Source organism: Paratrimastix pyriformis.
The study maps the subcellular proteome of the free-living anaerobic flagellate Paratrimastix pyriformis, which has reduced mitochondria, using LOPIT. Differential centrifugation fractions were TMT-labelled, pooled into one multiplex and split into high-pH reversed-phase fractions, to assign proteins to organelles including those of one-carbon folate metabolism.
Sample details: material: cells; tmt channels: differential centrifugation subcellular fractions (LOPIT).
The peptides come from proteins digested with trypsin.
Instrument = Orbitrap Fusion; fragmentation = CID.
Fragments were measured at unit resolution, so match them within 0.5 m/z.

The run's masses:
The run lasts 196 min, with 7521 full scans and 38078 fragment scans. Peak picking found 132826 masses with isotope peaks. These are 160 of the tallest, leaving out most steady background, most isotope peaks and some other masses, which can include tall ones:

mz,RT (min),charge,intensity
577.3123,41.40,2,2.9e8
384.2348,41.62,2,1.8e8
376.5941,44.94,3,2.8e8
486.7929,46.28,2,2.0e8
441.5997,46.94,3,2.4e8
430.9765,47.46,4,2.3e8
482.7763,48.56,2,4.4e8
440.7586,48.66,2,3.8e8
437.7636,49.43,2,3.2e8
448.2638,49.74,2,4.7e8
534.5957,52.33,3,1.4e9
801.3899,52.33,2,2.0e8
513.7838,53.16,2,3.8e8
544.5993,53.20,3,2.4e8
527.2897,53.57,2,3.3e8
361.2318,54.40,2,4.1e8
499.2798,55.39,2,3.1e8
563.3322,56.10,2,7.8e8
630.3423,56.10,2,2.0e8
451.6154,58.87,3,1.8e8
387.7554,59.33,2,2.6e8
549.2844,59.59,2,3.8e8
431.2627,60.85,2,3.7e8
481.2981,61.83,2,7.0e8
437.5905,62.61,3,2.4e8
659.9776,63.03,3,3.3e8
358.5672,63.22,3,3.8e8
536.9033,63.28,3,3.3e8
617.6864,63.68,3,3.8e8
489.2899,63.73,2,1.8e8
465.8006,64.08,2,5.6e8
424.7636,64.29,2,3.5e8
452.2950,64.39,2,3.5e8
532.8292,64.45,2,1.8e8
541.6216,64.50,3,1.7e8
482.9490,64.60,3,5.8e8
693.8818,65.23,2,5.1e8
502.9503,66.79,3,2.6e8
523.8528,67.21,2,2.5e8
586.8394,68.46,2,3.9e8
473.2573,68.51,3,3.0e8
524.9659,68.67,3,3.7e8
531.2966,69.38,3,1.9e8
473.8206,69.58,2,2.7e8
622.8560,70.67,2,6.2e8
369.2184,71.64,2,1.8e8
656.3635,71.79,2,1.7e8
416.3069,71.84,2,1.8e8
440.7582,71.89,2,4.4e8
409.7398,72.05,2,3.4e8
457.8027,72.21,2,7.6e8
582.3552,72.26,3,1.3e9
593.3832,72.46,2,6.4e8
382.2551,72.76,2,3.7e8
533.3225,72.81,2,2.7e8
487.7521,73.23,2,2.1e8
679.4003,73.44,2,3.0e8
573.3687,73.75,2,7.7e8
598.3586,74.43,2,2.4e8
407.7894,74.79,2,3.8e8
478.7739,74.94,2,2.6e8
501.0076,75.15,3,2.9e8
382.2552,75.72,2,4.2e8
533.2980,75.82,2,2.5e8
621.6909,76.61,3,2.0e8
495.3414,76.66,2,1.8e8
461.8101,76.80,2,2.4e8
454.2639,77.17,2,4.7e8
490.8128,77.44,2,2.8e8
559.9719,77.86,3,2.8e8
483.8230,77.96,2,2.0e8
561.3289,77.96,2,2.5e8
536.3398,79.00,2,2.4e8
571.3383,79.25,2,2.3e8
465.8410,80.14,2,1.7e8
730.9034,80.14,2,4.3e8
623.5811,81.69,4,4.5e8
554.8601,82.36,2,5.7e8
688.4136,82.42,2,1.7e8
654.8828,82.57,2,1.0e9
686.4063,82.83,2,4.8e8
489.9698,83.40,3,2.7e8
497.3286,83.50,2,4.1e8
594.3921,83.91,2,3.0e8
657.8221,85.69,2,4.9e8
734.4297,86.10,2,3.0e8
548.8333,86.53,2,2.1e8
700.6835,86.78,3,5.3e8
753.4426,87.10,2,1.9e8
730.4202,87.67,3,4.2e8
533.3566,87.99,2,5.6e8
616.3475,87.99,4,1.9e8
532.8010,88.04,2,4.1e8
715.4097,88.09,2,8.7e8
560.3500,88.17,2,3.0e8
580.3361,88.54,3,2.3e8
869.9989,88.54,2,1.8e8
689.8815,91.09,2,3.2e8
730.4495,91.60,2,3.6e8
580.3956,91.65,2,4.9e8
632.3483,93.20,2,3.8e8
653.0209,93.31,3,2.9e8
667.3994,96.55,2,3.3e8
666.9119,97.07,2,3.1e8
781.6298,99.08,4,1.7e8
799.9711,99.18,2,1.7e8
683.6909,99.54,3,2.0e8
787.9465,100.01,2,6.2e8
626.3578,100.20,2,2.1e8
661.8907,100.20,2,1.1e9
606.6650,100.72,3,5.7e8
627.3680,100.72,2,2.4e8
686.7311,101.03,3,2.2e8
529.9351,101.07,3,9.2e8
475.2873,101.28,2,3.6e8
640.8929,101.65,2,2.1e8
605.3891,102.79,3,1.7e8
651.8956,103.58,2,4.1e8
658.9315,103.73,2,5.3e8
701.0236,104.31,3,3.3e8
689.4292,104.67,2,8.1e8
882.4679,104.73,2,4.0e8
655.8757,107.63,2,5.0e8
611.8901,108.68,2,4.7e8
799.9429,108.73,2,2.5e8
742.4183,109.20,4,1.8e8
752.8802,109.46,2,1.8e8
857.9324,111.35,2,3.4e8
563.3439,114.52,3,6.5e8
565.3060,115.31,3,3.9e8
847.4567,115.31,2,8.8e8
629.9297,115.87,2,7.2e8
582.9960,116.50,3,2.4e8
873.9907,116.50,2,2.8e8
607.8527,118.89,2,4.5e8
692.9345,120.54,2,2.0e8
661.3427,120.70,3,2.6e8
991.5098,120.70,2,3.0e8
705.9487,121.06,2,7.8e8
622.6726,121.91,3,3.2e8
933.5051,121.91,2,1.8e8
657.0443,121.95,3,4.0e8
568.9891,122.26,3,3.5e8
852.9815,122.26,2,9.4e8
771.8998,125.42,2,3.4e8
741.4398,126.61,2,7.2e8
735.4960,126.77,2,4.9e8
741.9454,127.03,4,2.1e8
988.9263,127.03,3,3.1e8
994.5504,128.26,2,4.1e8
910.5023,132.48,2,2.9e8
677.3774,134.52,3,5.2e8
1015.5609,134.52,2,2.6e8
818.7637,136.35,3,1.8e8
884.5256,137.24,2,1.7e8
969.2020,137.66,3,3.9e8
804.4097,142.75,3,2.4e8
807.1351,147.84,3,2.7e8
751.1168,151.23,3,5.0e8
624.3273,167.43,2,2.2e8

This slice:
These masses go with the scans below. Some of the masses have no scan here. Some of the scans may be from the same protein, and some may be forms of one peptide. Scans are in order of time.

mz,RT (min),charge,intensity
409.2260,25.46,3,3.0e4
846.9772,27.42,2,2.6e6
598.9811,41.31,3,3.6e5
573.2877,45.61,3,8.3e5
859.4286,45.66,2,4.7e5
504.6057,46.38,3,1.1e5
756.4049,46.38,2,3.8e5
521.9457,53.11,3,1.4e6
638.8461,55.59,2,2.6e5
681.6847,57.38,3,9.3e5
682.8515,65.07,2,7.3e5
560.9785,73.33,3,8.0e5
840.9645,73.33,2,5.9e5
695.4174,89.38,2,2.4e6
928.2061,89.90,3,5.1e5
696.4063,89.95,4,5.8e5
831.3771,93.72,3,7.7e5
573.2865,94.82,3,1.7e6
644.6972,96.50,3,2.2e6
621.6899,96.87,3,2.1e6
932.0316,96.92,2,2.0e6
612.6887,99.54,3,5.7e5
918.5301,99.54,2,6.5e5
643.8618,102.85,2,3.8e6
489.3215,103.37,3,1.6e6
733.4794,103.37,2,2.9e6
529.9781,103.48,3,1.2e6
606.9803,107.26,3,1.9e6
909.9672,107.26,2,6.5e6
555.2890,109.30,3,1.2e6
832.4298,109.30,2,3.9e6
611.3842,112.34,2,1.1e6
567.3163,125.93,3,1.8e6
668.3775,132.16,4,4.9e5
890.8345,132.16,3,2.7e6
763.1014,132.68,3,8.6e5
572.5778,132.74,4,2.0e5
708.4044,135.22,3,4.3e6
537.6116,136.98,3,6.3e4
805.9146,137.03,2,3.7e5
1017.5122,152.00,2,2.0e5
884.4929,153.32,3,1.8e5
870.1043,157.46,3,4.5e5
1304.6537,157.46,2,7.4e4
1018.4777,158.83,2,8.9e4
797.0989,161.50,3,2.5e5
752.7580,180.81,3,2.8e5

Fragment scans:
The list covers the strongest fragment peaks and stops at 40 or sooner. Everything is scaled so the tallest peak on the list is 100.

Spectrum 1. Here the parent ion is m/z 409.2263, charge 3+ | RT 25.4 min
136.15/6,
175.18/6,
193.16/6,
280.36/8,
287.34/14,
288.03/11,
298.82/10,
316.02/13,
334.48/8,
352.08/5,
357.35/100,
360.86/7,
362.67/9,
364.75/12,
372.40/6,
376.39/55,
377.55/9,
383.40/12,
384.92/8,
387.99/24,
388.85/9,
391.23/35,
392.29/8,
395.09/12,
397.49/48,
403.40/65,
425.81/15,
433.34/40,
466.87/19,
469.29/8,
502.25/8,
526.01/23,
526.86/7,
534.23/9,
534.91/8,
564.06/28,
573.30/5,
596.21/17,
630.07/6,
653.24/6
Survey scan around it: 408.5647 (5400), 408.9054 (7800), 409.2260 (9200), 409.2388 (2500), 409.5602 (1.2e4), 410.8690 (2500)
Ions assigned: y1 +K(+229.16) 376.39 | y2 +G 433.34 | y3 +Y 596.21 | y3²⁺ 298.82 | y4 +G 653.24 | y5²⁺ +A 362.67 | y6³⁺ +H 288.03 | y7²⁺ +A 466.87 | y8³⁺ +H 357.35 | y9²⁺ +G 564.06 | b5 502.25 | b6 +A 573.30 | b6²⁺ 287.34 | b7²⁺ +G 316.02 | b8²⁺ +Y 397.49 | b9²⁺ +G 425.81 | prec-H2O³⁺ 403.40 | immonium Y 136.15 | y1 M+1 377.55
Rank 1: VGHAHAGYGK(+229.16)
How sure: firm
From: Synapsin IIb (PAPYR_168, A0ABQ8UXV6)

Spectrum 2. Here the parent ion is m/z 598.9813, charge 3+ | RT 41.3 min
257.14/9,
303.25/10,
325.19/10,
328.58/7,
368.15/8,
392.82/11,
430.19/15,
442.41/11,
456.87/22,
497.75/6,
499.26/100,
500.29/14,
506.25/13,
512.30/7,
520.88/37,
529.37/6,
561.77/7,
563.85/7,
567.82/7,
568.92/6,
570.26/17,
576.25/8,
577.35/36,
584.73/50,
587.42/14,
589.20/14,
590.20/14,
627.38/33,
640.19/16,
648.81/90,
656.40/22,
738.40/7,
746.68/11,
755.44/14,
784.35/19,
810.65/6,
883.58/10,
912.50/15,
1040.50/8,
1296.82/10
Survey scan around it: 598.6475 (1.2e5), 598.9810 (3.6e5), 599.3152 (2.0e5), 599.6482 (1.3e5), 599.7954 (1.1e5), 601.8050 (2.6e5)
Ions assigned: y2 +QR 303.25 | y4 +PV 499.26 | y5 +Q 627.38 | y6 +Q 755.44 | y7 +Q 883.58 | y7²⁺ 442.41 | y8²⁺ +Q 506.25 | y9²⁺ +Q 570.26 | b2 +(+229.16)-AE 430.19 | b4 +PE 656.40 | b5 +Q 784.35 | b5²⁺ 392.82 | b6 +Q 912.50 | b6²⁺ 456.87 | b7 +Q 1040.50 | b7²⁺ 520.88 | b8²⁺ +Q 584.73 | b9 +Q 1296.82 | b9²⁺ 648.81 | b11²⁺ +PV 746.68 | y4 M+1 500.29
Rank 1: (+229.16)-AEPEQQQQQPVQR
How sure: firm
From: Ribosome biogenesis protein NSA1 (PAPYR_8257, A0ABQ8UCK6)

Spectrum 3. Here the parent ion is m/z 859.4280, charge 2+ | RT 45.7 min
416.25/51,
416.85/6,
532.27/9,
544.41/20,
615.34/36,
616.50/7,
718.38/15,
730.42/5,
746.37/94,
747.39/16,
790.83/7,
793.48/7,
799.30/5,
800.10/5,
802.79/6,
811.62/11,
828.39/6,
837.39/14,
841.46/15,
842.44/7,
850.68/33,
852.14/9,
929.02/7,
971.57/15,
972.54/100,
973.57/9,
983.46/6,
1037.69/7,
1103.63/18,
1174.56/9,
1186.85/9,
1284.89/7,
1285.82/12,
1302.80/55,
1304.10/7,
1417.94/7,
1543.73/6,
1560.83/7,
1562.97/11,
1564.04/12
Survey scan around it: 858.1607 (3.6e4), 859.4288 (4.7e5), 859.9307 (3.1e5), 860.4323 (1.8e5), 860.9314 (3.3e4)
Ions assigned: y4 532.27 | y6 +SQ 747.39 | y8 +PQ 972.54 | y9 +M 1103.63 | y10 +A 1174.56 | y11 +Q 1302.80 | b2 +(+229.16)-AD 416.25 | b3 +Q 544.41 | b4 +A 615.34 | b5 +M 746.37 | b7 +PQ 971.57 | b12 1543.73 | y6-NH3 730.42 | a5 718.38 | prec-H2O²⁺ 850.68 | b4 M+1 616.50 | y8 M+1 973.57
Rank 1: (+229.16)-ADQAMPQSQTQQR
How sure: firm
From: Ribosome biogenesis protein NSA1 (PAPYR_8257, A0ABQ8UCK6)

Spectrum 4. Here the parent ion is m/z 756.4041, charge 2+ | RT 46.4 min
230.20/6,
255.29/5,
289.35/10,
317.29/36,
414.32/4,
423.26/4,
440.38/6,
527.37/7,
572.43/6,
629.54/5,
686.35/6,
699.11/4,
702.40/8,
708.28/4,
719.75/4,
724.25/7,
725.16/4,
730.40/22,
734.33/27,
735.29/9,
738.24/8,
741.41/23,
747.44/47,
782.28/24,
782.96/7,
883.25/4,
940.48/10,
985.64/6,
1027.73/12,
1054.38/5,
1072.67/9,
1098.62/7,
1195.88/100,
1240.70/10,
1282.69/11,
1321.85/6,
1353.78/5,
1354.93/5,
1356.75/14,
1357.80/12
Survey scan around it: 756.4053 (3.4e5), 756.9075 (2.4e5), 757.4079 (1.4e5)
Ions assigned: y4 440.38 | y5 +S 527.37 | y8 +PAS 782.28 | y10 +GT 940.48 | y11 +S 1027.73 | y12 +A 1098.62 | y13 +P 1195.88 | b1 +(+229.16)-S 317.29 | b2 +P 414.32 | b4 +AS 572.43 | b5 +G 629.54 | b6 +T 730.40 | b9 +PAS 985.64 | b10 +S 1072.67 | b12 +PA 1240.70 | y2-NH3 255.29 | y4-NH3 423.26 | a1 289.35 | a6 702.40 | prec-H2O²⁺ 747.44
Rank 1: (+229.16)-SPASGTPASSPAPR
How sure: firm
From: CHY zinc finger protein (PAPYR_2105, A0ABQ8UQS5)

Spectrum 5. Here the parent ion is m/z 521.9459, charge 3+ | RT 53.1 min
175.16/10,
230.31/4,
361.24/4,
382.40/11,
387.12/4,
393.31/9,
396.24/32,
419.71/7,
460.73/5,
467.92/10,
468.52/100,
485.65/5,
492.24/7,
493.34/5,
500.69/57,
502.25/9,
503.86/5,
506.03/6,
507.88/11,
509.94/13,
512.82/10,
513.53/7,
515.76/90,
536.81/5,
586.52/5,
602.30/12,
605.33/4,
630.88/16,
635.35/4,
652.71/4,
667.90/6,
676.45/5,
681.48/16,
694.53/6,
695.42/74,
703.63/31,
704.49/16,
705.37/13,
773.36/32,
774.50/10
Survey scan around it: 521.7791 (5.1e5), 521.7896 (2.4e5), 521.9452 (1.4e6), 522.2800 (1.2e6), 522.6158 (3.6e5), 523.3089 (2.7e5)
Ions assigned: y1 +R 175.16 | y3 +GE 361.24 | y4 +M 492.24 | y5 +L 605.33 | y6 +A 676.45 | y7 +P 773.36 | y10²⁺ +QNR 586.52 | b1 +(+229.16)-Y 393.31 | b3 +QN 635.35 | b4²⁺ +R 396.24 | b7²⁺ +PAL 536.81 | b8²⁺ +M 602.30 | b9²⁺ +G 630.88 | b10²⁺ +E 695.42 | y7 M+1 774.50
Rank 1: (+229.16)-YQNRPALMGER
How sure: firm
From: Uncharacterized protein (PAPYR_10568, A0ABQ8U9W2)

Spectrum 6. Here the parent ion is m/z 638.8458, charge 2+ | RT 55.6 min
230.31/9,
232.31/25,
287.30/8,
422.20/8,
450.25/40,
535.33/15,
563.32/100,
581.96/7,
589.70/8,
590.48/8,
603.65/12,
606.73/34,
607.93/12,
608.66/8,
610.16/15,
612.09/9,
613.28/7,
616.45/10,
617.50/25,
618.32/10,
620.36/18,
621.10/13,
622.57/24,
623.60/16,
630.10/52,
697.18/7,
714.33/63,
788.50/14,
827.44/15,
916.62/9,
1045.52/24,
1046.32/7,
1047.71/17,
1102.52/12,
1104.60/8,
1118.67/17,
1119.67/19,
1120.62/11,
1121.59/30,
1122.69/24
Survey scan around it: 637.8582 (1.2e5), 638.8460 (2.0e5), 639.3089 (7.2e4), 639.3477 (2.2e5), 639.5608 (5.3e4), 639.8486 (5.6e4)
Ions assigned: y2 +GR 232.31 | y6 714.33 | y7 +I 827.44 | b1 +(+229.16)-G 287.30 | b2 +Y 450.25 | b3 +I 563.32 | b5 +PQ 788.50 | b6 +Q 916.62 | b7 +E 1045.52 | b8 +G 1102.52 | y6-NH3 697.18 | a2 422.20 | a3 535.33 | prec-H2O²⁺ 630.10 | b7 M+1 1046.32
Rank 1: (+229.16)-GYIPQQEGR
How sure: firm
From: D-alanine--D-alanine ligase (PAPYR_10366, A0ABQ8U680)

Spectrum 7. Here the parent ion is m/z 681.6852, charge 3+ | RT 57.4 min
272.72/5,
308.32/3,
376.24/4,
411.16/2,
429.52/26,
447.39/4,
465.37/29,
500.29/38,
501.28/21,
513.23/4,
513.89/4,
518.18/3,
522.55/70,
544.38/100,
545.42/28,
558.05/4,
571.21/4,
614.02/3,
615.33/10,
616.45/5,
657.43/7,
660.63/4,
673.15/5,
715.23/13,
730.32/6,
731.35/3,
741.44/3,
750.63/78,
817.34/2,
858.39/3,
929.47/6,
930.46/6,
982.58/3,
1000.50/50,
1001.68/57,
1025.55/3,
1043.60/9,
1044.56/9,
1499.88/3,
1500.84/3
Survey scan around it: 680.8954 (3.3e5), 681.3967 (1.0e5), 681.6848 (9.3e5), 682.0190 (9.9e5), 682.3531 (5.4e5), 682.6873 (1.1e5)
Ions assigned: y1 +K(+229.16) 376.24 | y2 +A 447.39 | y3 +P 544.38 | y3²⁺ 272.72 | y4 +A 615.33 | y4²⁺ 308.32 | y6 +SD 817.34 | y8 +PE 1043.60 | y8²⁺ 522.55 | y9²⁺ +A 558.05 | b5 858.39 | b6 +A 929.47 | b7 +A 1000.50 | b7²⁺ 500.29 | b9²⁺ +PE 614.02 | b11²⁺ +SD 715.23 | b12 +A 1499.88 | b12²⁺ 750.63 | y8-H2O 1025.55 | b7-H2O 982.58 | b12-H2O²⁺ 741.44 | b6²⁺ or y7-NH3²⁺ 465.37 | y3 M+1 545.42 | y4 M+1 616.45 | b12 M+1 1500.84
Rank 1: (+229.16)-QDQEQAAPESDAPAK(+229.16)
How sure: firm
From: Ribosome biogenesis protein NSA1 (PAPYR_8257, A0ABQ8UCK6)

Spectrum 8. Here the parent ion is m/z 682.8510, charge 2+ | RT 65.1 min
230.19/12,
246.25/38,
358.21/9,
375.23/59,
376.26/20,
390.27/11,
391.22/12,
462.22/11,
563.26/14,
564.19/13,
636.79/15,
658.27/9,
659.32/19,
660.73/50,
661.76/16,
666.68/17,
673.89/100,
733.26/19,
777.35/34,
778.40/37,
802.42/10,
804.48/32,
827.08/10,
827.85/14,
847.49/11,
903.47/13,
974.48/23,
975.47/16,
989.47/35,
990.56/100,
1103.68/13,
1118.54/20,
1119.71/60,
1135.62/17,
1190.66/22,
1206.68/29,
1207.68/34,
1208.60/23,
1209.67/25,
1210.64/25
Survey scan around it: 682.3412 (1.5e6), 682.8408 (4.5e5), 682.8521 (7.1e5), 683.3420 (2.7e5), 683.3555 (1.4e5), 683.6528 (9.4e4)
Ions assigned: y3 +ISR 375.23 | y7 847.49 | b1 +(+229.16)-C(+57.02) 390.27 | b4 +QTN 733.26 | b5 +A 804.48 | b6 +W 990.56 | b7 +I 1103.68 | b8 +S 1190.66 | y3-NH3 358.21 | prec-H2O²⁺ 673.89 | y3 M+1 376.26
Rank 1: (+229.16)-C(+57.02)QTNAWISR
How sure: firm
From: Right handed beta helix domain-containing protein (PAPYR_5098, A0ABQ8UM34)

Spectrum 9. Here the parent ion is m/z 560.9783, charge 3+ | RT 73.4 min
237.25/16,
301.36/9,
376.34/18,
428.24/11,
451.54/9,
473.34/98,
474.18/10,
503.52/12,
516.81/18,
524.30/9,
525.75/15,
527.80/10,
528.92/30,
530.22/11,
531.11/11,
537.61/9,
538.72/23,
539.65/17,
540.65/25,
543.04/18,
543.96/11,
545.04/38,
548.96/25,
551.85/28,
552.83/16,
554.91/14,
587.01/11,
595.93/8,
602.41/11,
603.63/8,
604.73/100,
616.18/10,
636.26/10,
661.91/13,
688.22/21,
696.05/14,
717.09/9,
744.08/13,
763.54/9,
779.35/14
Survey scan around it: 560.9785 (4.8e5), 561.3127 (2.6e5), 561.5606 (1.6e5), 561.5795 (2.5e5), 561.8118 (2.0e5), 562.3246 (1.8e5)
Ions assigned: y1 +K(+229.16) 376.34 | y2 +P 473.34 | y2²⁺ 237.25 | y3 +E 602.41 | b2 +(+229.16)-VV 428.24 | b5 +STY 779.35 | b9²⁺ 604.73 | y2 M+1 474.18
Rank 1: (+229.16)-VVSTYGDQEPK(+229.16)
How sure: firm
From: Ribosome biogenesis protein NSA1 (PAPYR_8257, A0ABQ8UCK6)

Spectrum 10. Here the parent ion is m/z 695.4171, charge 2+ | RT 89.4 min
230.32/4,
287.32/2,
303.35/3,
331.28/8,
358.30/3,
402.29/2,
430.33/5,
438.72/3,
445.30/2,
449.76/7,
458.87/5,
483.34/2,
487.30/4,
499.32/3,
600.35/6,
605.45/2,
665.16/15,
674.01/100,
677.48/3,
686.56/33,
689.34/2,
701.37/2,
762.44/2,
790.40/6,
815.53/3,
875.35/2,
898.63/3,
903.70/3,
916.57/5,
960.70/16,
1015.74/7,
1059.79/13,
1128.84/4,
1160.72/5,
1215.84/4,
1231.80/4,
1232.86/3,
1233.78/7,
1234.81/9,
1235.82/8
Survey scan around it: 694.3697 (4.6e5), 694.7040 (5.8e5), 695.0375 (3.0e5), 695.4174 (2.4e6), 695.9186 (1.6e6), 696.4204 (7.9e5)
Ions assigned: y6 689.34 | y7 +T 790.40 | y8 +L 903.70 | y9 +G 960.70 | y10 +V 1059.79 | b1 +(+229.16)-T 331.28 | b2 +V 430.33 | b3 +G 487.30 | b4 +L 600.35 | b5 +T 701.37 | b6 +N 815.53 | b7 +T 916.57 | b8 +V 1015.74 | b9 +L 1128.84 | b10 +S 1215.84 | y3-NH3 358.30 | b7-H2O 898.63 | a1 303.35 | a2 402.29 | prec-H2O²⁺ 686.56
Rank 1: (+229.16)-TVGLTNTVLSR
How sure: firm
From: tRNA pseudouridine(55) synthase (PAPYR_1511, A0ABQ8UVR5)

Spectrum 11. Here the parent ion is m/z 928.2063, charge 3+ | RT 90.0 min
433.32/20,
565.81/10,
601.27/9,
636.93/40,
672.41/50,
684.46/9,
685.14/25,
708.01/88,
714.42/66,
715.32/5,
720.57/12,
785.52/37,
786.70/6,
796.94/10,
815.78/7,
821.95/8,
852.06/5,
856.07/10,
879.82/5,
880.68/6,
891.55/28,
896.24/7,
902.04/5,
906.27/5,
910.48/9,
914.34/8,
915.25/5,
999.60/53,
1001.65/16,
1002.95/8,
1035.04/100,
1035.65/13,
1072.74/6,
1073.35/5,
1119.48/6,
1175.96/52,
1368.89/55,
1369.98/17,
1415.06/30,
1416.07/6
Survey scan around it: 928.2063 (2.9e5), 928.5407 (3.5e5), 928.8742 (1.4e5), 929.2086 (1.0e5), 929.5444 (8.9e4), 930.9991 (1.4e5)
Ions assigned: y2 +GK(+229.16) 433.32 | y5 +PAI 714.42 | y6 +A 785.52 | y7 +E 914.34 | y8 +S 1001.65 | y9 +A 1072.74 | y12 +PQA 1368.89 | y12²⁺ 685.14 | y13²⁺ +A 720.57 | b8²⁺ 565.81 | b9²⁺ +A 601.27 | b10²⁺ +A 636.93 | b11²⁺ +A 672.41 | b12 +A 1415.06 | b12²⁺ 708.01 | b15²⁺ +PQA 856.07 | b16²⁺ +A 891.55 | b18²⁺ +SE 999.60 | b19²⁺ +A 1035.04 | b21²⁺ +PA 1119.48 | b22²⁺ +I 1175.96 | y5 M+1 715.32 | y6 M+1 786.70 | y7 M+1 915.25 | y12 M+1 1369.98 | b12 M+1 1416.07
Rank 1: (+229.16)-K(+229.16)STAAAAAAAAAPQAASEAPAIGK(+229.16)
How sure: firm
From: Ribosome biogenesis protein NSA1 (PAPYR_8257, A0ABQ8UCK6)

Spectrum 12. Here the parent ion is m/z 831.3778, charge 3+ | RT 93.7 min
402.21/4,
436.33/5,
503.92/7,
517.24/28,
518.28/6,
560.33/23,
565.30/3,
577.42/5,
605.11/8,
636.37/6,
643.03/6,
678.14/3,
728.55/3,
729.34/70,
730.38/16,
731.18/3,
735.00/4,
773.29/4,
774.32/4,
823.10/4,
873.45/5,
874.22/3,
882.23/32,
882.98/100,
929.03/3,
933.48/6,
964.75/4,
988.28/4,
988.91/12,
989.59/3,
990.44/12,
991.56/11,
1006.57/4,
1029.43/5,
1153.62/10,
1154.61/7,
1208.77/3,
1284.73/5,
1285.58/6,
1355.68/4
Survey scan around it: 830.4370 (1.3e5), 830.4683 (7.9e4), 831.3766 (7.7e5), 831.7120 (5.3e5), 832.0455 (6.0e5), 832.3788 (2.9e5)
Ions assigned: y3 +FNR 436.33 | y4 +E 565.30 | y5 +A 636.37 | y6 +H 773.29 | y7 +C(+57.02) 933.48 | y8 +G 990.44 | y9 +Y 1153.62 | y9²⁺ 577.42 | y10 +M 1284.73 | y10²⁺ 643.03 | y11 +A 1355.68 | y12²⁺ +L 735.00 | y15²⁺ +PPT 882.23 | y17²⁺ +PD 988.91 | b2 +(+229.16)-GD 402.21 | b3 +D 517.24 | b5 +PD 729.34 | b10 1208.77 | b10²⁺ 605.11 | b15²⁺ 929.03 | b16²⁺ +A 964.75 | b8-H2O 1006.57 | b3 M+1 518.28 | b5 M+1 730.38 | y9 M+1 1154.61
Rank 1: (+229.16)-GDDPDPPTLAMYGC(+57.02)HAEFNR
How sure: firm
From: Right handed beta helix domain-containing protein (PAPYR_5098, A0ABQ8UM34)

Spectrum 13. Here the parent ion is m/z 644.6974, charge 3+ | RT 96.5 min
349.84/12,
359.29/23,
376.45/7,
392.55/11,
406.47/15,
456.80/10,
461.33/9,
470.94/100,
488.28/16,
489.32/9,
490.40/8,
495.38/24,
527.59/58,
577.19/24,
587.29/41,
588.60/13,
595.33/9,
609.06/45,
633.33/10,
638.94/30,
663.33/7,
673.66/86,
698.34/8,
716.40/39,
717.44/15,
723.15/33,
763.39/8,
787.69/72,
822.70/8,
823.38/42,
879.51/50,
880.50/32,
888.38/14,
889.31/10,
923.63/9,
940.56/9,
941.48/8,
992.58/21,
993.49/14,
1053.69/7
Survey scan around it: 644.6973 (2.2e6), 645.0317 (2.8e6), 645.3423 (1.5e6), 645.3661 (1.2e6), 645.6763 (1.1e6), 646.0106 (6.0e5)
Ions assigned: y3 +AIR 359.29 | y4 +E 488.28 | y5 +V 587.29 | y6 +E 716.40 | y8 +LY 992.58 | b5²⁺ 349.84 | b6²⁺ +L 406.47 | b7 +E 940.56 | b7²⁺ 470.94 | b8 +L 1053.69 | b8²⁺ 527.59 | b9²⁺ +Y 609.06 | b10²⁺ +E 673.66 | b11²⁺ +V 723.15 | b12²⁺ +E 787.69 | b13²⁺ +A 823.38 | y7 or b14²⁺ 879.51 | prec-H2O³⁺ 638.94 | y6 M+1 717.44 | y8 M+1 993.49
Rank 1: (+229.16)-RAPGSLELYEVEAIR
How sure: firm
From: Eukaryotic translation initiation factor 2A (PAPYR_1097, A0ABQ8UXZ4)

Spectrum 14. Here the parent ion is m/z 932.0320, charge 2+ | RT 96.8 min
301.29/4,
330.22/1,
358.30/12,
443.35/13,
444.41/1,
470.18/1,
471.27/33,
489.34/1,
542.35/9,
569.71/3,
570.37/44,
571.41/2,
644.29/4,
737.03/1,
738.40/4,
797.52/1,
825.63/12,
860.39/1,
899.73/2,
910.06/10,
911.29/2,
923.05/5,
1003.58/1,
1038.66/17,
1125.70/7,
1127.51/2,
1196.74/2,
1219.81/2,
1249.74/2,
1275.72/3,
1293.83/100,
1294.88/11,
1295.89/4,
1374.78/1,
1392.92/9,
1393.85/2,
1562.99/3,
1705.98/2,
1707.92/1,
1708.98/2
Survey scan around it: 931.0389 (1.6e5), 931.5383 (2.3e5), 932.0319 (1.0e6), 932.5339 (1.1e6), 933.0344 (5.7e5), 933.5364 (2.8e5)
Ions assigned: y6 644.29 | y10 1038.66 | y11 +S 1125.70 | y13 +PA 1293.83 | y14 +V 1392.92 | y16 +GL 1562.99 | b1 +(+229.16)-A 301.29 | b2 +G 358.30 | b4 +LV 570.37 | b6 +PA 738.40 | b7 +S 825.63 | b11 1219.81 | y13-H2O 1275.72 | a3 443.35 | a4 542.35 | b3 or y9²⁺ 471.27 | prec-H2O²⁺ 923.05 | b4 M+1 571.41 | y13 M+1 1294.88 | y14 M+1 1393.85
Rank 1: (+229.16)-AGLVPASPPAEVTATPR
How sure: firm
From: Ribosome biogenesis protein NSA1 (PAPYR_8257, A0ABQ8UCK6)

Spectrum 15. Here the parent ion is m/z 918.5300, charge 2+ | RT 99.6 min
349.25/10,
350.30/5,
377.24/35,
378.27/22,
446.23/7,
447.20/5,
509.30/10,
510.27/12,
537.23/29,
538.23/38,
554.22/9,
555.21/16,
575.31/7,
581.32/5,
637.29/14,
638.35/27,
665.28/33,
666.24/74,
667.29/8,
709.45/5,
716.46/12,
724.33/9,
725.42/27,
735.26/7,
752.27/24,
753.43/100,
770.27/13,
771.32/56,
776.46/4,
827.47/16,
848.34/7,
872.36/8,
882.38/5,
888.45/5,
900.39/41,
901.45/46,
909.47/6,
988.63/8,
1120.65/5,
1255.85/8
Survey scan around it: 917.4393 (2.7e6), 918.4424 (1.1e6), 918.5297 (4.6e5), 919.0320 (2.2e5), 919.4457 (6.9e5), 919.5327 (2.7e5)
Ions assigned: y5 776.46 | y6²⁺ +D 446.23 | y7 +P 988.63 | y10 +PVA 1255.85 | b3 +(+229.16)-STY 581.32 | b6 +PVA 848.34 | prec-H2O²⁺ 909.47
Rank 1: (+229.16)-STYPVAPDSVTIK(+229.16)
How sure: good
From: CHY zinc finger protein (PAPYR_2105, A0ABQ8UQS5)

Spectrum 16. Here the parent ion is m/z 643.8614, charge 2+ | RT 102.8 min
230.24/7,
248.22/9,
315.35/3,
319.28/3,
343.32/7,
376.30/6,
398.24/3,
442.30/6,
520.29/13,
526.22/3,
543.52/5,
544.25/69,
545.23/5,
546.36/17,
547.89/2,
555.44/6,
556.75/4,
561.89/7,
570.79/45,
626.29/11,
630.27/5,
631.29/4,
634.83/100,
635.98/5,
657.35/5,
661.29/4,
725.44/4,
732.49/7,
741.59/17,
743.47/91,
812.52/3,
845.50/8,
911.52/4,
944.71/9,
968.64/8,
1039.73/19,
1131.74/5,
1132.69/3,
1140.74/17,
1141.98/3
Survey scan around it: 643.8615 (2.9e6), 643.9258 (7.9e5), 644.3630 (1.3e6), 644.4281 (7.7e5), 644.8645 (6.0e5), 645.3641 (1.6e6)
Ions assigned: y2 +TQ 248.22 | y3 +A 319.28 | y5 +PQ 544.25 | y6 +L 657.35 | y9 +EAS 944.71 | b1 +(+229.16)-L 343.32 | b3 +EA 543.52 | b4 +S 630.27 | b5 +L 743.47 | b7 +PQ 968.64 | b8 +A 1039.73 | b9 +T 1140.74 | y2-H2O 230.24 | b5-H2O 725.44 | a1 315.35 | a6 812.52 | prec-H2O²⁺ 634.83 | y5 M+1 545.23
Rank 1: (+229.16)-LEASLPQATQ
How sure: firm
From: Eukaryotic translation initiation factor 2A (PAPYR_1097, A0ABQ8UXZ4)

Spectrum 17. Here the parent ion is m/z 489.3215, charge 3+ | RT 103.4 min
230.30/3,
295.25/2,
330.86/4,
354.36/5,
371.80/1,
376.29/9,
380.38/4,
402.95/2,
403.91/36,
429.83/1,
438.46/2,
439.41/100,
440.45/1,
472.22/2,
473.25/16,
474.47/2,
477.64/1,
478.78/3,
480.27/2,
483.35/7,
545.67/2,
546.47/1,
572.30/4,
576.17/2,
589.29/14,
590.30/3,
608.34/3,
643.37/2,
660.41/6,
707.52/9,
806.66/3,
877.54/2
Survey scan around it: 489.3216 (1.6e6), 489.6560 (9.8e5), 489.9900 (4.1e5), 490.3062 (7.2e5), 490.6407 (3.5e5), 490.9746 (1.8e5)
Ions assigned: y1 +K(+229.16) 376.29 | y3 +VN 589.29 | y4 +A 660.41 | y4²⁺ 330.86 | b4 608.34 | b5 +V 707.52 | b5²⁺ 354.36 | b6 +V 806.66 | b6²⁺ 403.91 | b7 +A 877.54 | b7²⁺ 439.41 | y2-H2O 472.22 | y2-NH3 473.25 | y3-NH3 572.30 | prec-H2O³⁺ 483.35
Rank 1: (+229.16)-APPLVVAVNK(+229.16)
How sure: firm
From: Translation elongation factor 1-alpha (PAPYR_2091, A0ABQ8UT54)

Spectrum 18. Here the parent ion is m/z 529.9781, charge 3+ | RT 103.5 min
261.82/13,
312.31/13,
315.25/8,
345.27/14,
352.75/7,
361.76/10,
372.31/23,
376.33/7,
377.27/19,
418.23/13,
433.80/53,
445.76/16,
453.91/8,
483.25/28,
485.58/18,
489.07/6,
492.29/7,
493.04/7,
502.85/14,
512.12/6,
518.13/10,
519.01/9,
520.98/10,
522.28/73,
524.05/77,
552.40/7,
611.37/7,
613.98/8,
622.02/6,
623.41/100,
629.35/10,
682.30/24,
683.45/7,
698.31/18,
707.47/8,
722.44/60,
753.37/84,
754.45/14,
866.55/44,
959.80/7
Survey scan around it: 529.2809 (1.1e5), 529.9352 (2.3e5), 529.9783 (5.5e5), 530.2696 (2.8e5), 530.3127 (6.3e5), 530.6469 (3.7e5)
Ions assigned: y4 522.28 | y4²⁺ 261.82 | y5 +T 623.41 | y5²⁺ 312.31 | y6 +V 722.44 | y6²⁺ 361.76 | y7²⁺ +I 418.23 | y8²⁺ +A 453.91 | b3 +(+229.16)-YFA 611.37 | b4 +A 682.30 | b5 +A 753.37 | b5²⁺ 377.27 | b6 +I 866.55 | b6²⁺ 433.80 | b7²⁺ +V 483.25 | b11²⁺ 707.47 | y6-H2O²⁺ 352.75 | b11-H2O²⁺ 698.31 | prec-H2O³⁺ 524.05 | b4 M+1 683.45 | b5 M+1 754.45
Rank 1: (+229.16)-YFAAAIVTPHLR
How sure: firm
From: Eukaryotic translation initiation factor 2A (PAPYR_1097, A0ABQ8UXZ4)

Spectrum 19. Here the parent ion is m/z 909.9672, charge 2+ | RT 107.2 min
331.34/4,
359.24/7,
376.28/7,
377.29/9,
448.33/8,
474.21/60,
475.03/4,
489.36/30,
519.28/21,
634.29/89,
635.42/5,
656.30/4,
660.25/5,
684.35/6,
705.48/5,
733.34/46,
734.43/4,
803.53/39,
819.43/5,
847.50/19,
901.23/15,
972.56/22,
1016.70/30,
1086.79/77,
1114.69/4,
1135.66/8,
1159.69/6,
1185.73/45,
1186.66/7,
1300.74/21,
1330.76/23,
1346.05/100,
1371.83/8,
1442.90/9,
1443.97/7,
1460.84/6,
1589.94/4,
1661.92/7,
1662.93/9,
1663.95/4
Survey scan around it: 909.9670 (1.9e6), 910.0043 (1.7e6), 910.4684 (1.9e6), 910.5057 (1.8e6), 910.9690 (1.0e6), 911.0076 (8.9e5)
Ions assigned: y4 519.28 | y5 +D 634.29 | y6 +A 705.48 | y9 +PAV 972.56 | y10 +Y 1135.66 | b2 +(+229.16)-ED 474.21 | b4 +PI 684.35 | b5 +Y 847.50 | b8 +PAV 1114.69 | b9 +A 1185.73 | b10 +D 1300.74 | a1 331.34 | a4 656.30 | a5 819.43 | y13-H2O or b11-H2O 1442.90 | prec-H2O²⁺ 901.23 | b2 M+1 475.03 | y5 M+1 635.42 | b9 M+1 1186.66
Rank 1: (+229.16)-EDPIYPAVADC(+57.02)ALR
How sure: firm
From: D-alanine--D-alanine ligase (PAPYR_10366, A0ABQ8U680)

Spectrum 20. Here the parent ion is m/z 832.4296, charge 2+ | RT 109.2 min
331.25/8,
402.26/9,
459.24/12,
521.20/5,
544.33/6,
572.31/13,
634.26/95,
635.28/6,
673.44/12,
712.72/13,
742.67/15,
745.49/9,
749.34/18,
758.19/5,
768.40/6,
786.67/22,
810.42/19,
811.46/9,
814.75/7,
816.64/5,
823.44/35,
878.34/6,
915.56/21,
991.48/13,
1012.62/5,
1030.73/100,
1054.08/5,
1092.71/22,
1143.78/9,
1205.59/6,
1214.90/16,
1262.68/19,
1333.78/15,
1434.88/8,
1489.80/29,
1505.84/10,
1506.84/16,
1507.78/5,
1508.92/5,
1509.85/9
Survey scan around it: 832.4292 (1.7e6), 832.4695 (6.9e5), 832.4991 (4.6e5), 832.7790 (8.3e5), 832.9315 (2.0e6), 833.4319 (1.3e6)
Ions assigned: y4 521.20 | y5 +L 634.26 | y6 +D 749.34 | y7 +E 878.34 | y8 +L 991.48 | y9 +T 1092.71 | y10 +L 1205.59 | y11 +G 1262.68 | y12 +A 1333.78 | b1 +(+229.16)-T 331.25 | b2 +A 402.26 | b3 +G 459.24 | b4 +L 572.31 | b5 +T 673.44 | b6 +L 786.67 | b7 +E 915.56 | b8 +D 1030.73 | b9 +L 1143.78 | b10 +A 1214.90 | b12 +C(+57.02)D 1489.80 | b6-H2O 768.40 | b8-H2O 1012.62 | a4 544.33 | prec-H2O²⁺ 823.44 | y5 M+1 635.28
Rank 1: (+229.16)-TAGLTLEDLAC(+57.02)DR
How sure: firm
From: Right handed beta helix domain-containing protein (PAPYR_5098, A0ABQ8UM34)

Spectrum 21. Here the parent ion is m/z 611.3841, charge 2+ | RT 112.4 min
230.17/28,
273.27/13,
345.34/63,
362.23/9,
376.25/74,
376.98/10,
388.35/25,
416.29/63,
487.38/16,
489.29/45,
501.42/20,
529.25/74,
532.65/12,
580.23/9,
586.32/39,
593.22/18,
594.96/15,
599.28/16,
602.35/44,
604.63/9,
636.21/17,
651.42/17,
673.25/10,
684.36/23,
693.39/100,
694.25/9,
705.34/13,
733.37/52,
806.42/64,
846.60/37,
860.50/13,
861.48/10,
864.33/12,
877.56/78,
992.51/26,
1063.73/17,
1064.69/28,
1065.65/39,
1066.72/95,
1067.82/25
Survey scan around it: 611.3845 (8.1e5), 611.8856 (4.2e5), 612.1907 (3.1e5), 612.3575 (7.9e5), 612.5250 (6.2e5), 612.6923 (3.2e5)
Ions assigned: y1 +K(+229.16) 376.25 | y2 +L 489.29 | y4 +GF 693.39 | y5 +L 806.42 | y6 +A 877.56 | b1 +(+229.16)-D 345.34 | b2 +A 416.29 | b3 +L 529.25 | b4 +G 586.32 | b5 +F 733.37 | b6 +L 846.60 | y6-NH3 860.50 | a2 388.35 | a3 501.42 | a5 705.34 | prec-H2O²⁺ 602.35 | y4 M+1 694.25
Rank 1: (+229.16)-DALGFLK(+229.16)
How sure: firm
From: Uncharacterized protein (PAPYR_447, A0ABQ8UVR0)

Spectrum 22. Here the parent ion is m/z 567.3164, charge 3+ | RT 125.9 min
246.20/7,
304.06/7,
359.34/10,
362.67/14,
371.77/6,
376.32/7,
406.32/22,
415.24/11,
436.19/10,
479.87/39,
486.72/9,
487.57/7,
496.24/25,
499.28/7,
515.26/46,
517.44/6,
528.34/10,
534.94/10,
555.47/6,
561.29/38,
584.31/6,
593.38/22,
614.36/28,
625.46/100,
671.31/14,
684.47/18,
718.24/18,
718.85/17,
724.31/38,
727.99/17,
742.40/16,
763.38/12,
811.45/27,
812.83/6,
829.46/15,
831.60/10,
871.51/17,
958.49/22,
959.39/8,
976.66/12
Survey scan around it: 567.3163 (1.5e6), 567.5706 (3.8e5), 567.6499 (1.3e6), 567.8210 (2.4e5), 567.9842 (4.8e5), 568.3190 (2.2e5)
Ions assigned: y2 +AR 246.20 | y3 +L 359.34 | y4 +H 496.24 | y5 +E 625.46 | y6 +V 724.31 | y6²⁺ 362.67 | y7 +F 871.51 | y7²⁺ 436.19 | y8 +S 958.49 | y8²⁺ 479.87 | y10²⁺ +VQ 593.38 | b3 +(+229.16)-IGD 515.26 | b4 +V 614.36 | b5 +Q 742.40 | b5²⁺ 371.77 | b6 +S 829.46 | b6²⁺ 415.24 | b7 +F 976.66 | b10²⁺ +VEH 671.31 | b11²⁺ +L 727.99 | b12²⁺ +A 763.38 | y9-H2O²⁺ 534.94 | y10-H2O²⁺ 584.31 | b6-H2O 811.45 | b6-H2O²⁺ 406.32 | b11-H2O²⁺ 718.85 | prec-H2O³⁺ 561.29 | y8 M+1 959.39
Rank 1: (+229.16)-IGDVQSFVEHLAR
How sure: firm
From: D-alanine--D-alanine ligase (PAPYR_10366, A0ABQ8U680)

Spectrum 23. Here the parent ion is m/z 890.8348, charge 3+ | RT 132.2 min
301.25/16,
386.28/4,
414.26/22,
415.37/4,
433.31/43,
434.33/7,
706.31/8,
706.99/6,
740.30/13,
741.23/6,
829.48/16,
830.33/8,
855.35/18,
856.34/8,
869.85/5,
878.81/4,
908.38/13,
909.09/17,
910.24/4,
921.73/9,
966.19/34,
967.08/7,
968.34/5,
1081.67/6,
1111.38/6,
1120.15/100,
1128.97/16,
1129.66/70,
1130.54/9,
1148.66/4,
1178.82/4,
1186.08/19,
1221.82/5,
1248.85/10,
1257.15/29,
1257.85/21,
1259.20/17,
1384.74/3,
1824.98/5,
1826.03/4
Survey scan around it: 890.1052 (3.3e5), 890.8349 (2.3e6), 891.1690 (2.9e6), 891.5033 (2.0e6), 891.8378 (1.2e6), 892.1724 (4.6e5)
Ions assigned: y2 +GK(+229.16) 433.31 | y6 829.48 | y11²⁺ 706.31 | y14²⁺ +FQE 908.38 | y15²⁺ +D 966.19 | y18²⁺ +PND 1128.97 | y19²⁺ +L 1186.08 | b1 +(+229.16)-A 301.25 | b2 +L 414.26 | b5 +PND 740.30 | b6 +D 855.35 | b14²⁺ 921.73 | y8-NH3 1081.67 | b14-NH3 1824.98 | a2 386.28 | b2 M+1 415.37 | y2 M+1 434.33 | b5 M+1 741.23 | y6 M+1 830.33 | b6 M+1 856.34 | b14-NH3 M+1 1826.03
Rank 1: (+229.16)-ALPNDDFQESLLLRPLADGK(+229.16)
How sure: good
From: GPI transamidase component PIG-T (PAPYR_3965, A0ABQ8UN67)

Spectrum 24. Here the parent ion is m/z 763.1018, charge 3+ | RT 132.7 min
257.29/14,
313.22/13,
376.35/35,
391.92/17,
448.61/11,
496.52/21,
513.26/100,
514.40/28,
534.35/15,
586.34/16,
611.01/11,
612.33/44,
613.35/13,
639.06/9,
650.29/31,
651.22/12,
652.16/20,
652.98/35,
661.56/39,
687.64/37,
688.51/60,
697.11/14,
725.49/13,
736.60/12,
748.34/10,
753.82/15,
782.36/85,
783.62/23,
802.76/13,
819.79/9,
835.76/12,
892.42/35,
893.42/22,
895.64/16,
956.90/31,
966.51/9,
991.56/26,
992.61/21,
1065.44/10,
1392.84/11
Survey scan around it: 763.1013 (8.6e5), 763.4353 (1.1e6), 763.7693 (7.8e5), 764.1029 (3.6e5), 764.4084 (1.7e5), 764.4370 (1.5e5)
Ions assigned: y1 +K(+229.16) 376.35 | y2 +H 513.26 | y2²⁺ 257.29 | y3 +V 612.33 | y4 +L 725.49 | y5 +G 782.36 | y5²⁺ 391.92 | y6 +I 895.64 | y7 +A 966.51 | y8²⁺ +T 534.35 | y13²⁺ 819.79 | b3 +(+229.16)-C(+57.02)FI 650.29 | b5 +LE 892.42 | b6 +V 991.56 | b8²⁺ +ND 611.01 | b9²⁺ +T 661.56 | b10²⁺ +A 697.11 | b15²⁺ 956.90 | b11²⁺ or y12-H2O²⁺ 753.82 | y2 M+1 514.40 | y3 M+1 613.35 | b3 M+1 651.22 | b5 M+1 893.42 | b6 M+1 992.61
Rank 1: (+229.16)-C(+57.02)FILEVNDTAIGLVHK(+229.16)
How sure: firm
From: Synapsin IIb (PAPYR_168, A0ABQ8UXV6)

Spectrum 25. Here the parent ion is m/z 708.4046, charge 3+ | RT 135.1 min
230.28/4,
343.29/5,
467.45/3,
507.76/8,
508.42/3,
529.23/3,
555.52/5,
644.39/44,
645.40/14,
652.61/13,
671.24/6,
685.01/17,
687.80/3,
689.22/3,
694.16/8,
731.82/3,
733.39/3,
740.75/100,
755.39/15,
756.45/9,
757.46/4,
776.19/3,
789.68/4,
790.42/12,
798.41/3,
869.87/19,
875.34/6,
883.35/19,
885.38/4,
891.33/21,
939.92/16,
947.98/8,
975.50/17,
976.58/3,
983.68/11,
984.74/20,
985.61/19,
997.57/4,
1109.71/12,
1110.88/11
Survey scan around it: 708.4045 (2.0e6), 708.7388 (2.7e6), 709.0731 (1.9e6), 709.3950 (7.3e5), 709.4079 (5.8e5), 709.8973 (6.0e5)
Ions assigned: y6 755.39 | y9 +PQE 1109.71 | y9²⁺ 555.52 | y12²⁺ +LTR 740.75 | y14²⁺ +WD 891.33 | b1 +(+229.16)-L 343.29 | b2 +W 529.23 | b3 +D 644.39 | b6²⁺ +LTR 507.76 | b9²⁺ +PQE 685.01 | b10²⁺ +P 733.39 | b11²⁺ +I 790.42 | b12²⁺ +W 883.35 | b13²⁺ +L 939.92 | b14²⁺ +A 975.50 | b6-NH3 997.57 | b3 M+1 645.40 | y6 M+1 756.45
Rank 1: (+229.16)-LWDLTRPQEPIWLAR
How sure: firm
From: Ribosome biogenesis protein NSA1 (PAPYR_8257, A0ABQ8UCK6)

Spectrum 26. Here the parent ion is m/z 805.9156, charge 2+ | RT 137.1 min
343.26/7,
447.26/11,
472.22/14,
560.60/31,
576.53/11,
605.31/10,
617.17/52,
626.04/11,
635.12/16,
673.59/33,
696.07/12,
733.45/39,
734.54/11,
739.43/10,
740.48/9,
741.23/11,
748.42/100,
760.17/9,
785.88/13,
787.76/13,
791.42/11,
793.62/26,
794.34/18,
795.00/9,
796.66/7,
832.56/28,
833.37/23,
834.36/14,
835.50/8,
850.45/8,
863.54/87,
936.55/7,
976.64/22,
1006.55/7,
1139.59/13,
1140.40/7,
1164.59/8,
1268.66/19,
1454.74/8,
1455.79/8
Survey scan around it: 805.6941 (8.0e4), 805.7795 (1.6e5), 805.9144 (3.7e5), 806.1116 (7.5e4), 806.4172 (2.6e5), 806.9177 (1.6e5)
Ions assigned: y8 1139.59 | y9 +E 1268.66 | b1 +(+229.16)-L 343.26 | b2 +E 472.22 | y9-H2O²⁺ 626.04 | y4-H2O or b3-H2O 617.17 | y5 or b4 748.42 | y6 or b5 863.54 | b6 or y7 976.64 | y8 M+1 1140.40
Rank 1: (+229.16)-LEYLDLWNC(+57.02)R
How sure: firm
From: D-alanine--D-alanine ligase (PAPYR_10366, A0ABQ8U680)

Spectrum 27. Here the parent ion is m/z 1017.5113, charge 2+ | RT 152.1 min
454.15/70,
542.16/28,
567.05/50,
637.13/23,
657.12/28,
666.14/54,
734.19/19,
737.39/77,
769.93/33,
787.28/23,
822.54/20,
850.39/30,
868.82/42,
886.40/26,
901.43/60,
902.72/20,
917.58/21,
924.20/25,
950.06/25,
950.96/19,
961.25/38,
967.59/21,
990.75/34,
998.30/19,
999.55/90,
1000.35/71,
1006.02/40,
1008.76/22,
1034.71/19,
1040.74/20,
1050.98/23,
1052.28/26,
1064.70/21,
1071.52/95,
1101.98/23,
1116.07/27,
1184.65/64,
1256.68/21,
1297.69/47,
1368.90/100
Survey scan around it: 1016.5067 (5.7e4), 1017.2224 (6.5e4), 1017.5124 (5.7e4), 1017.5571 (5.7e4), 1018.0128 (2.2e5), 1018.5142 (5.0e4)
Ions assigned: no ion series assigned
Rank 1: unknown

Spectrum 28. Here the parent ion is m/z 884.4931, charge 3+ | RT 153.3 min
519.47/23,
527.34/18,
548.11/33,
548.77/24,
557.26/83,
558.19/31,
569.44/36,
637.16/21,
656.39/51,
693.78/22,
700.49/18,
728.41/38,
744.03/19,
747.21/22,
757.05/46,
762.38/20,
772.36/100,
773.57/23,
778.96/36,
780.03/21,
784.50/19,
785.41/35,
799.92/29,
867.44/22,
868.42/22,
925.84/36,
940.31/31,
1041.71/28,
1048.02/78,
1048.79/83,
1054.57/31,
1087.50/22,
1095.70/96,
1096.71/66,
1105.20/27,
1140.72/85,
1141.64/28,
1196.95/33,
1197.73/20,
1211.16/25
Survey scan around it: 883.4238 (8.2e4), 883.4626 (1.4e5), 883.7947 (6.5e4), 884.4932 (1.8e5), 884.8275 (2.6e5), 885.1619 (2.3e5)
Ions assigned: y5 557.26 | y7 +NI 784.50 | y10 +PTL 1095.70 | y11 +T 1196.95 | y15²⁺ 799.92 | b3 +(+229.16)-SSD 519.47 | b6 +PGV 772.36 | b9²⁺ +PAL 527.34 | b10 +S 1140.72 | b13²⁺ +PFA 728.41 | b14²⁺ +T 778.96 | b19²⁺ 1048.02 | b20-H2O²⁺ 1087.50 | b8 or y18²⁺ 940.31 | y5 M+1 558.19 | b10 M+1 1141.64
Rank 1: (+229.16)-SSDPGVPALSPFATPTLNIPLTAR
How sure: good
From: Uncharacterized protein (PAPYR_4671, A0ABQ8UJG6)

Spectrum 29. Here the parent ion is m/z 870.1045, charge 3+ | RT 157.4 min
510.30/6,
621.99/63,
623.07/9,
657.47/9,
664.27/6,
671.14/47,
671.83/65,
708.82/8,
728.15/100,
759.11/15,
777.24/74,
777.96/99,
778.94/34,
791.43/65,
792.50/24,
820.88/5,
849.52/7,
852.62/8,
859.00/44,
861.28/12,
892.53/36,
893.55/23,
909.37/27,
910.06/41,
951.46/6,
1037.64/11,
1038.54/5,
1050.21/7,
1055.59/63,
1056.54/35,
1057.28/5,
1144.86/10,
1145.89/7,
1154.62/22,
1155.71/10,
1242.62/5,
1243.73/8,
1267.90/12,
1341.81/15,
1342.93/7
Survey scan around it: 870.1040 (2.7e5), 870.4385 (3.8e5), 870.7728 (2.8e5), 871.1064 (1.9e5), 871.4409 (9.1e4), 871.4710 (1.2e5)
Ions assigned: y4 510.30 | y7 +PAI 791.43 | y8 +T 892.53 | y9 +Y 1055.59 | y10 +V 1154.62 | y11 +L 1267.90 | b4 664.27 | b9 1242.62 | b9²⁺ 621.99 | b10 +V 1341.81 | b10²⁺ 671.14 | b11²⁺ +L 728.15 | b13²⁺ +VY 859.00 | b14²⁺ +T 909.37 | b7-NH3 or y9-H2O 1037.64 | y7 M+1 792.50 | y8 M+1 893.55 | y9 M+1 1056.54 | y10 M+1 1155.71 | b10 M+1 1342.93
Rank 1: (+229.16)-YVDGFQDMGVLVYTPAIDGYR
How sure: firm
From: Enhancer of rudimentary (PAPYR_3460, A0ABQ8URT9)

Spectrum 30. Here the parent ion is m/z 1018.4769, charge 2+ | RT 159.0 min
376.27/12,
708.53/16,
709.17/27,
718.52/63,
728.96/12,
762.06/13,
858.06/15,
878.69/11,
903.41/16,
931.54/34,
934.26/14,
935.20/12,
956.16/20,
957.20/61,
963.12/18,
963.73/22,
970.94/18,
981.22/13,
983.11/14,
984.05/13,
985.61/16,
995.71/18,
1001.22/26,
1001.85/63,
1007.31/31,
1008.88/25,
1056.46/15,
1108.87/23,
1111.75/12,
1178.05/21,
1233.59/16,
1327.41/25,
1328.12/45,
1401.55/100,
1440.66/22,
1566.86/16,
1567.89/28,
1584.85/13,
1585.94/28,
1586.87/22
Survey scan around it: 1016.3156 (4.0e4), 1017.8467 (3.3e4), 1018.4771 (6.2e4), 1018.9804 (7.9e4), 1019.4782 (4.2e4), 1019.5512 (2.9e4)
Ions assigned: no ion series assigned
Rank 1: no reliable match

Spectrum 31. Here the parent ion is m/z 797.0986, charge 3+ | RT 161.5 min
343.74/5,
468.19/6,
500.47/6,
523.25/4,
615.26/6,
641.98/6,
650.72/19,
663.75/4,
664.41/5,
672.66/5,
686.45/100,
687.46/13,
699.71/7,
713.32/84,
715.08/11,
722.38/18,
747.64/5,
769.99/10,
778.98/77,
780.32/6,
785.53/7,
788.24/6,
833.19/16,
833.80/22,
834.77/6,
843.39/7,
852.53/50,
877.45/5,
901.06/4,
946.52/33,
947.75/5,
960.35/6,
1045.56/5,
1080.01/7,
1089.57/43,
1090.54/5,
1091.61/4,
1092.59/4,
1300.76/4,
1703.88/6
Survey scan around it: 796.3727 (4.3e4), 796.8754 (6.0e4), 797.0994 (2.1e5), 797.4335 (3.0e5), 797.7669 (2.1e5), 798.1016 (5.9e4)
Ions assigned: no ion series assigned
Rank 1: no reliable match

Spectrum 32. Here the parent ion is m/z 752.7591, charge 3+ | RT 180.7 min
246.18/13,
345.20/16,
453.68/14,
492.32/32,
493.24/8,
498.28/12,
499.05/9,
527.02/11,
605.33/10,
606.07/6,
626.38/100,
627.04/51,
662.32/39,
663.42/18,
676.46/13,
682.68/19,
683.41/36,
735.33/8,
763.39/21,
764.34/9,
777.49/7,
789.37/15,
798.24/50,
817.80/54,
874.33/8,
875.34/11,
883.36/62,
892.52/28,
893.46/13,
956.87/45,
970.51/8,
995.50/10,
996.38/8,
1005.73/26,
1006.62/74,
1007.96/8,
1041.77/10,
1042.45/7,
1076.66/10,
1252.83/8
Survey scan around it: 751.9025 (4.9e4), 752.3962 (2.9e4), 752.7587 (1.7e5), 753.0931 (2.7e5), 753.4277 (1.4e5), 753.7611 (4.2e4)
Ions assigned: y2 +AR 246.18 | y3 +V 345.20 | y4 +F 492.32 | y5 +L 605.33 | y6 +G 662.32 | y7 +T 763.39 | y8 +E 892.52 | y9 +L 1005.73 | y10 +A 1076.66 | b4 676.46 | b5 +T 777.49 | b7 +FA 995.50 | b7²⁺ 498.28 | b8²⁺ +G 527.02 | b10²⁺ +QA 626.38 | b13²⁺ +LET 798.24 | b15²⁺ +GL 883.36 | b16²⁺ +F 956.87 | b18²⁺ +VA 1041.77 | b14-H2O²⁺ 817.80 | y4 M+1 493.24 | y6 M+1 663.42 | y7 M+1 764.34 | y8 M+1 893.46 | b7 M+1 996.38
Rank 1: (+229.16)-LSFVTFAGQALETGLFVAR
How sure: firm
From: Right handed beta helix domain-containing protein (PAPYR_5098, A0ABQ8UM34)

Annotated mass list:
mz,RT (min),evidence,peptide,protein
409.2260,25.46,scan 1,VGHAHAGYGK(+229.16),Synapsin IIb (A0ABQ8UXV6)
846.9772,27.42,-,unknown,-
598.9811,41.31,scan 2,(+229.16)-AEPEQQQQQPVQR,Ribosome biogenesis protein NSA1 (A0ABQ8UCK6)
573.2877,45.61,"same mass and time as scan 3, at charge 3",(+229.16)-ADQAMPQSQTQQR,Ribosome biogenesis protein NSA1 (A0ABQ8UCK6)
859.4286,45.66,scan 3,(+229.16)-ADQAMPQSQTQQR,Ribosome biogenesis protein NSA1 (A0ABQ8UCK6)
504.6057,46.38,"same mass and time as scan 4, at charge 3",(+229.16)-SPASGTPASSPAPR,CHY zinc finger protein (A0ABQ8UQS5)
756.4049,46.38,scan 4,(+229.16)-SPASGTPASSPAPR,CHY zinc finger protein (A0ABQ8UQS5)
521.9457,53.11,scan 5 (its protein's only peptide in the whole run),(+229.16)-YQNRPALMGER,Uncharacterized protein (A0ABQ8U9W2) (rests on one peptide)
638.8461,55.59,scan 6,(+229.16)-GYIPQQEGR,D-alanine--D-alanine ligase (A0ABQ8U680)
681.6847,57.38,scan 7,(+229.16)-QDQEQAAPESDAPAK(+229.16),Ribosome biogenesis protein NSA1 (A0ABQ8UCK6)
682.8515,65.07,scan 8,(+229.16)-C(+57.02)QTNAWISR,Right handed beta helix domain-containing protein (A0ABQ8UM34)
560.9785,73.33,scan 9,(+229.16)-VVSTYGDQEPK(+229.16),Ribosome biogenesis protein NSA1 (A0ABQ8UCK6)
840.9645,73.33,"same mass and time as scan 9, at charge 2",(+229.16)-VVSTYGDQEPK(+229.16),Ribosome biogenesis protein NSA1 (A0ABQ8UCK6)
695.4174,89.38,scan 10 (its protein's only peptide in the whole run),(+229.16)-TVGLTNTVLSR,tRNA pseudouridine(55) synthase (A0ABQ8UVR5) (rests on one peptide)
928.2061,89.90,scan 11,(+229.16)-K(+229.16)STAAAAAAAAAPQAASEAPAIGK(+229.16),Ribosome biogenesis protein NSA1 (A0ABQ8UCK6)
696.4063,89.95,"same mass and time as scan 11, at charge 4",(+229.16)-K(+229.16)STAAAAAAAAAPQAASEAPAIGK(+229.16),Ribosome biogenesis protein NSA1 (A0ABQ8UCK6)
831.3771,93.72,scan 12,(+229.16)-GDDPDPPTLAMYGC(+57.02)HAEFNR,Right handed beta helix domain-containing protein (A0ABQ8UM34)
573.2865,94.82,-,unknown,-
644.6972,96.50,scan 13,(+229.16)-RAPGSLELYEVEAIR,Eukaryotic translation initiation factor 2A (A0ABQ8UXZ4)
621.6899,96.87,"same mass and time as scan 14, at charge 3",(+229.16)-AGLVPASPPAEVTATPR,Ribosome biogenesis protein NSA1 (A0ABQ8UCK6)
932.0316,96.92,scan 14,(+229.16)-AGLVPASPPAEVTATPR,Ribosome biogenesis protein NSA1 (A0ABQ8UCK6)
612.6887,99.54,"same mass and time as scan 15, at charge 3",(+229.16)-STYPVAPDSVTIK(+229.16),CHY zinc finger protein (A0ABQ8UQS5)
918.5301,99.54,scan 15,(+229.16)-STYPVAPDSVTIK(+229.16),CHY zinc finger protein (A0ABQ8UQS5)
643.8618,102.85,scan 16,(+229.16)-LEASLPQATQ,Eukaryotic translation initiation factor 2A (A0ABQ8UXZ4)
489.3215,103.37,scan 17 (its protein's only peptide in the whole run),(+229.16)-APPLVVAVNK(+229.16),Translation elongation factor 1-alpha (A0ABQ8UT54) (rests on one peptide)
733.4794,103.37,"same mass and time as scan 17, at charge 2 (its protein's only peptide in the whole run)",(+229.16)-APPLVVAVNK(+229.16),Translation elongation factor 1-alpha (A0ABQ8UT54) (rests on one peptide)
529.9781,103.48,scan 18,(+229.16)-YFAAAIVTPHLR,Eukaryotic translation initiation factor 2A (A0ABQ8UXZ4)
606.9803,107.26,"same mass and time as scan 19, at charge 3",(+229.16)-EDPIYPAVADC(+57.02)ALR,D-alanine--D-alanine ligase (A0ABQ8U680)
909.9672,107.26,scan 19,(+229.16)-EDPIYPAVADC(+57.02)ALR,D-alanine--D-alanine ligase (A0ABQ8U680)
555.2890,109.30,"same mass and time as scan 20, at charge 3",(+229.16)-TAGLTLEDLAC(+57.02)DR,Right handed beta helix domain-containing protein (A0ABQ8UM34)
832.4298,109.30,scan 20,(+229.16)-TAGLTLEDLAC(+57.02)DR,Right handed beta helix domain-containing protein (A0ABQ8UM34)
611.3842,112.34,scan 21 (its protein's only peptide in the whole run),(+229.16)-DALGFLK(+229.16),Uncharacterized protein (A0ABQ8UVR0) (rests on one peptide)
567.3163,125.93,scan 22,(+229.16)-IGDVQSFVEHLAR,D-alanine--D-alanine ligase (A0ABQ8U680)
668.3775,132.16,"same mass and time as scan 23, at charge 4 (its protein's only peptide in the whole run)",(+229.16)-ALPNDDFQESLLLRPLADGK(+229.16),GPI transamidase component PIG-T (A0ABQ8UN67) (rests on one peptide)
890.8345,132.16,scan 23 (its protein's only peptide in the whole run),(+229.16)-ALPNDDFQESLLLRPLADGK(+229.16),GPI transamidase component PIG-T (A0ABQ8UN67) (rests on one peptide)
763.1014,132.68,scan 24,(+229.16)-C(+57.02)FILEVNDTAIGLVHK(+229.16),Synapsin IIb (A0ABQ8UXV6)
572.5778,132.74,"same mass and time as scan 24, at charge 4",(+229.16)-C(+57.02)FILEVNDTAIGLVHK(+229.16),Synapsin IIb (A0ABQ8UXV6)
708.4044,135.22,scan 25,(+229.16)-LWDLTRPQEPIWLAR,Ribosome biogenesis protein NSA1 (A0ABQ8UCK6)
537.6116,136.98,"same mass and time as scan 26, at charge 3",(+229.16)-LEYLDLWNC(+57.02)R,D-alanine--D-alanine ligase (A0ABQ8U680)
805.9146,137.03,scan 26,(+229.16)-LEYLDLWNC(+57.02)R,D-alanine--D-alanine ligase (A0ABQ8U680)
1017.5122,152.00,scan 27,unknown,-
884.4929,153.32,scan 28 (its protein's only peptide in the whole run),(+229.16)-SSDPGVPALSPFATPTLNIPLTAR,Uncharacterized protein (A0ABQ8UJG6) (rests on one peptide)
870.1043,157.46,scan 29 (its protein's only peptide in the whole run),(+229.16)-YVDGFQDMGVLVYTPAIDGYR,Enhancer of rudimentary (A0ABQ8URT9) (rests on one peptide)
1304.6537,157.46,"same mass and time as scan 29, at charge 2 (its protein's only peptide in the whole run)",(+229.16)-YVDGFQDMGVLVYTPAIDGYR,Enhancer of rudimentary (A0ABQ8URT9) (rests on one peptide)
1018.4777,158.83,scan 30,unknown,-
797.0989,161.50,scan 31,unknown,-
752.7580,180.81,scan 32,(+229.16)-LSFVTFAGQALETGLFVAR,Right handed beta helix domain-containing protein (A0ABQ8UM34)

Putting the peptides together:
- Scans 1 and 24: 2 peptides of Synapsin IIb (PAPYR_168, A0ABQ8UXV6). These scans cover residues 162-171 and 273-288 of its 364 residues.
- Scans 2, 3, 7, 9, 11, 14 and 25: 7 peptides of Ribosome biogenesis protein NSA1 (PAPYR_8257, A0ABQ8UCK6). These scans cover residues 57-67, 225-239, 444-471, 536-548, 604-627 and 758-774 of its 790 residues.
- Scans 4 and 15: 2 peptides of CHY zinc finger protein (PAPYR_2105, A0ABQ8UQS5). These scans cover residues 63-75 and 167-180 of its 1058 residues.
- Scans 6, 19, 22 and 26: 4 peptides of D-alanine--D-alanine ligase (PAPYR_10366, A0ABQ8U680). These scans cover residues 152-161, 647-659, 738-746 and 867-880 of its 980 residues.
- Scans 8, 12, 20 and 32: 4 peptides of Right handed beta helix domain-containing protein (PAPYR_5098, A0ABQ8UM34). These scans cover residues 258-289, 664-683 and 812-820 of its 1047 residues.
- Scans 13, 16 and 18: 3 peptides of Eukaryotic translation initiation factor 2A (PAPYR_1097, A0ABQ8UXZ4). These scans cover residues 152-166, 464-475 and 781-790 of its 790 residues.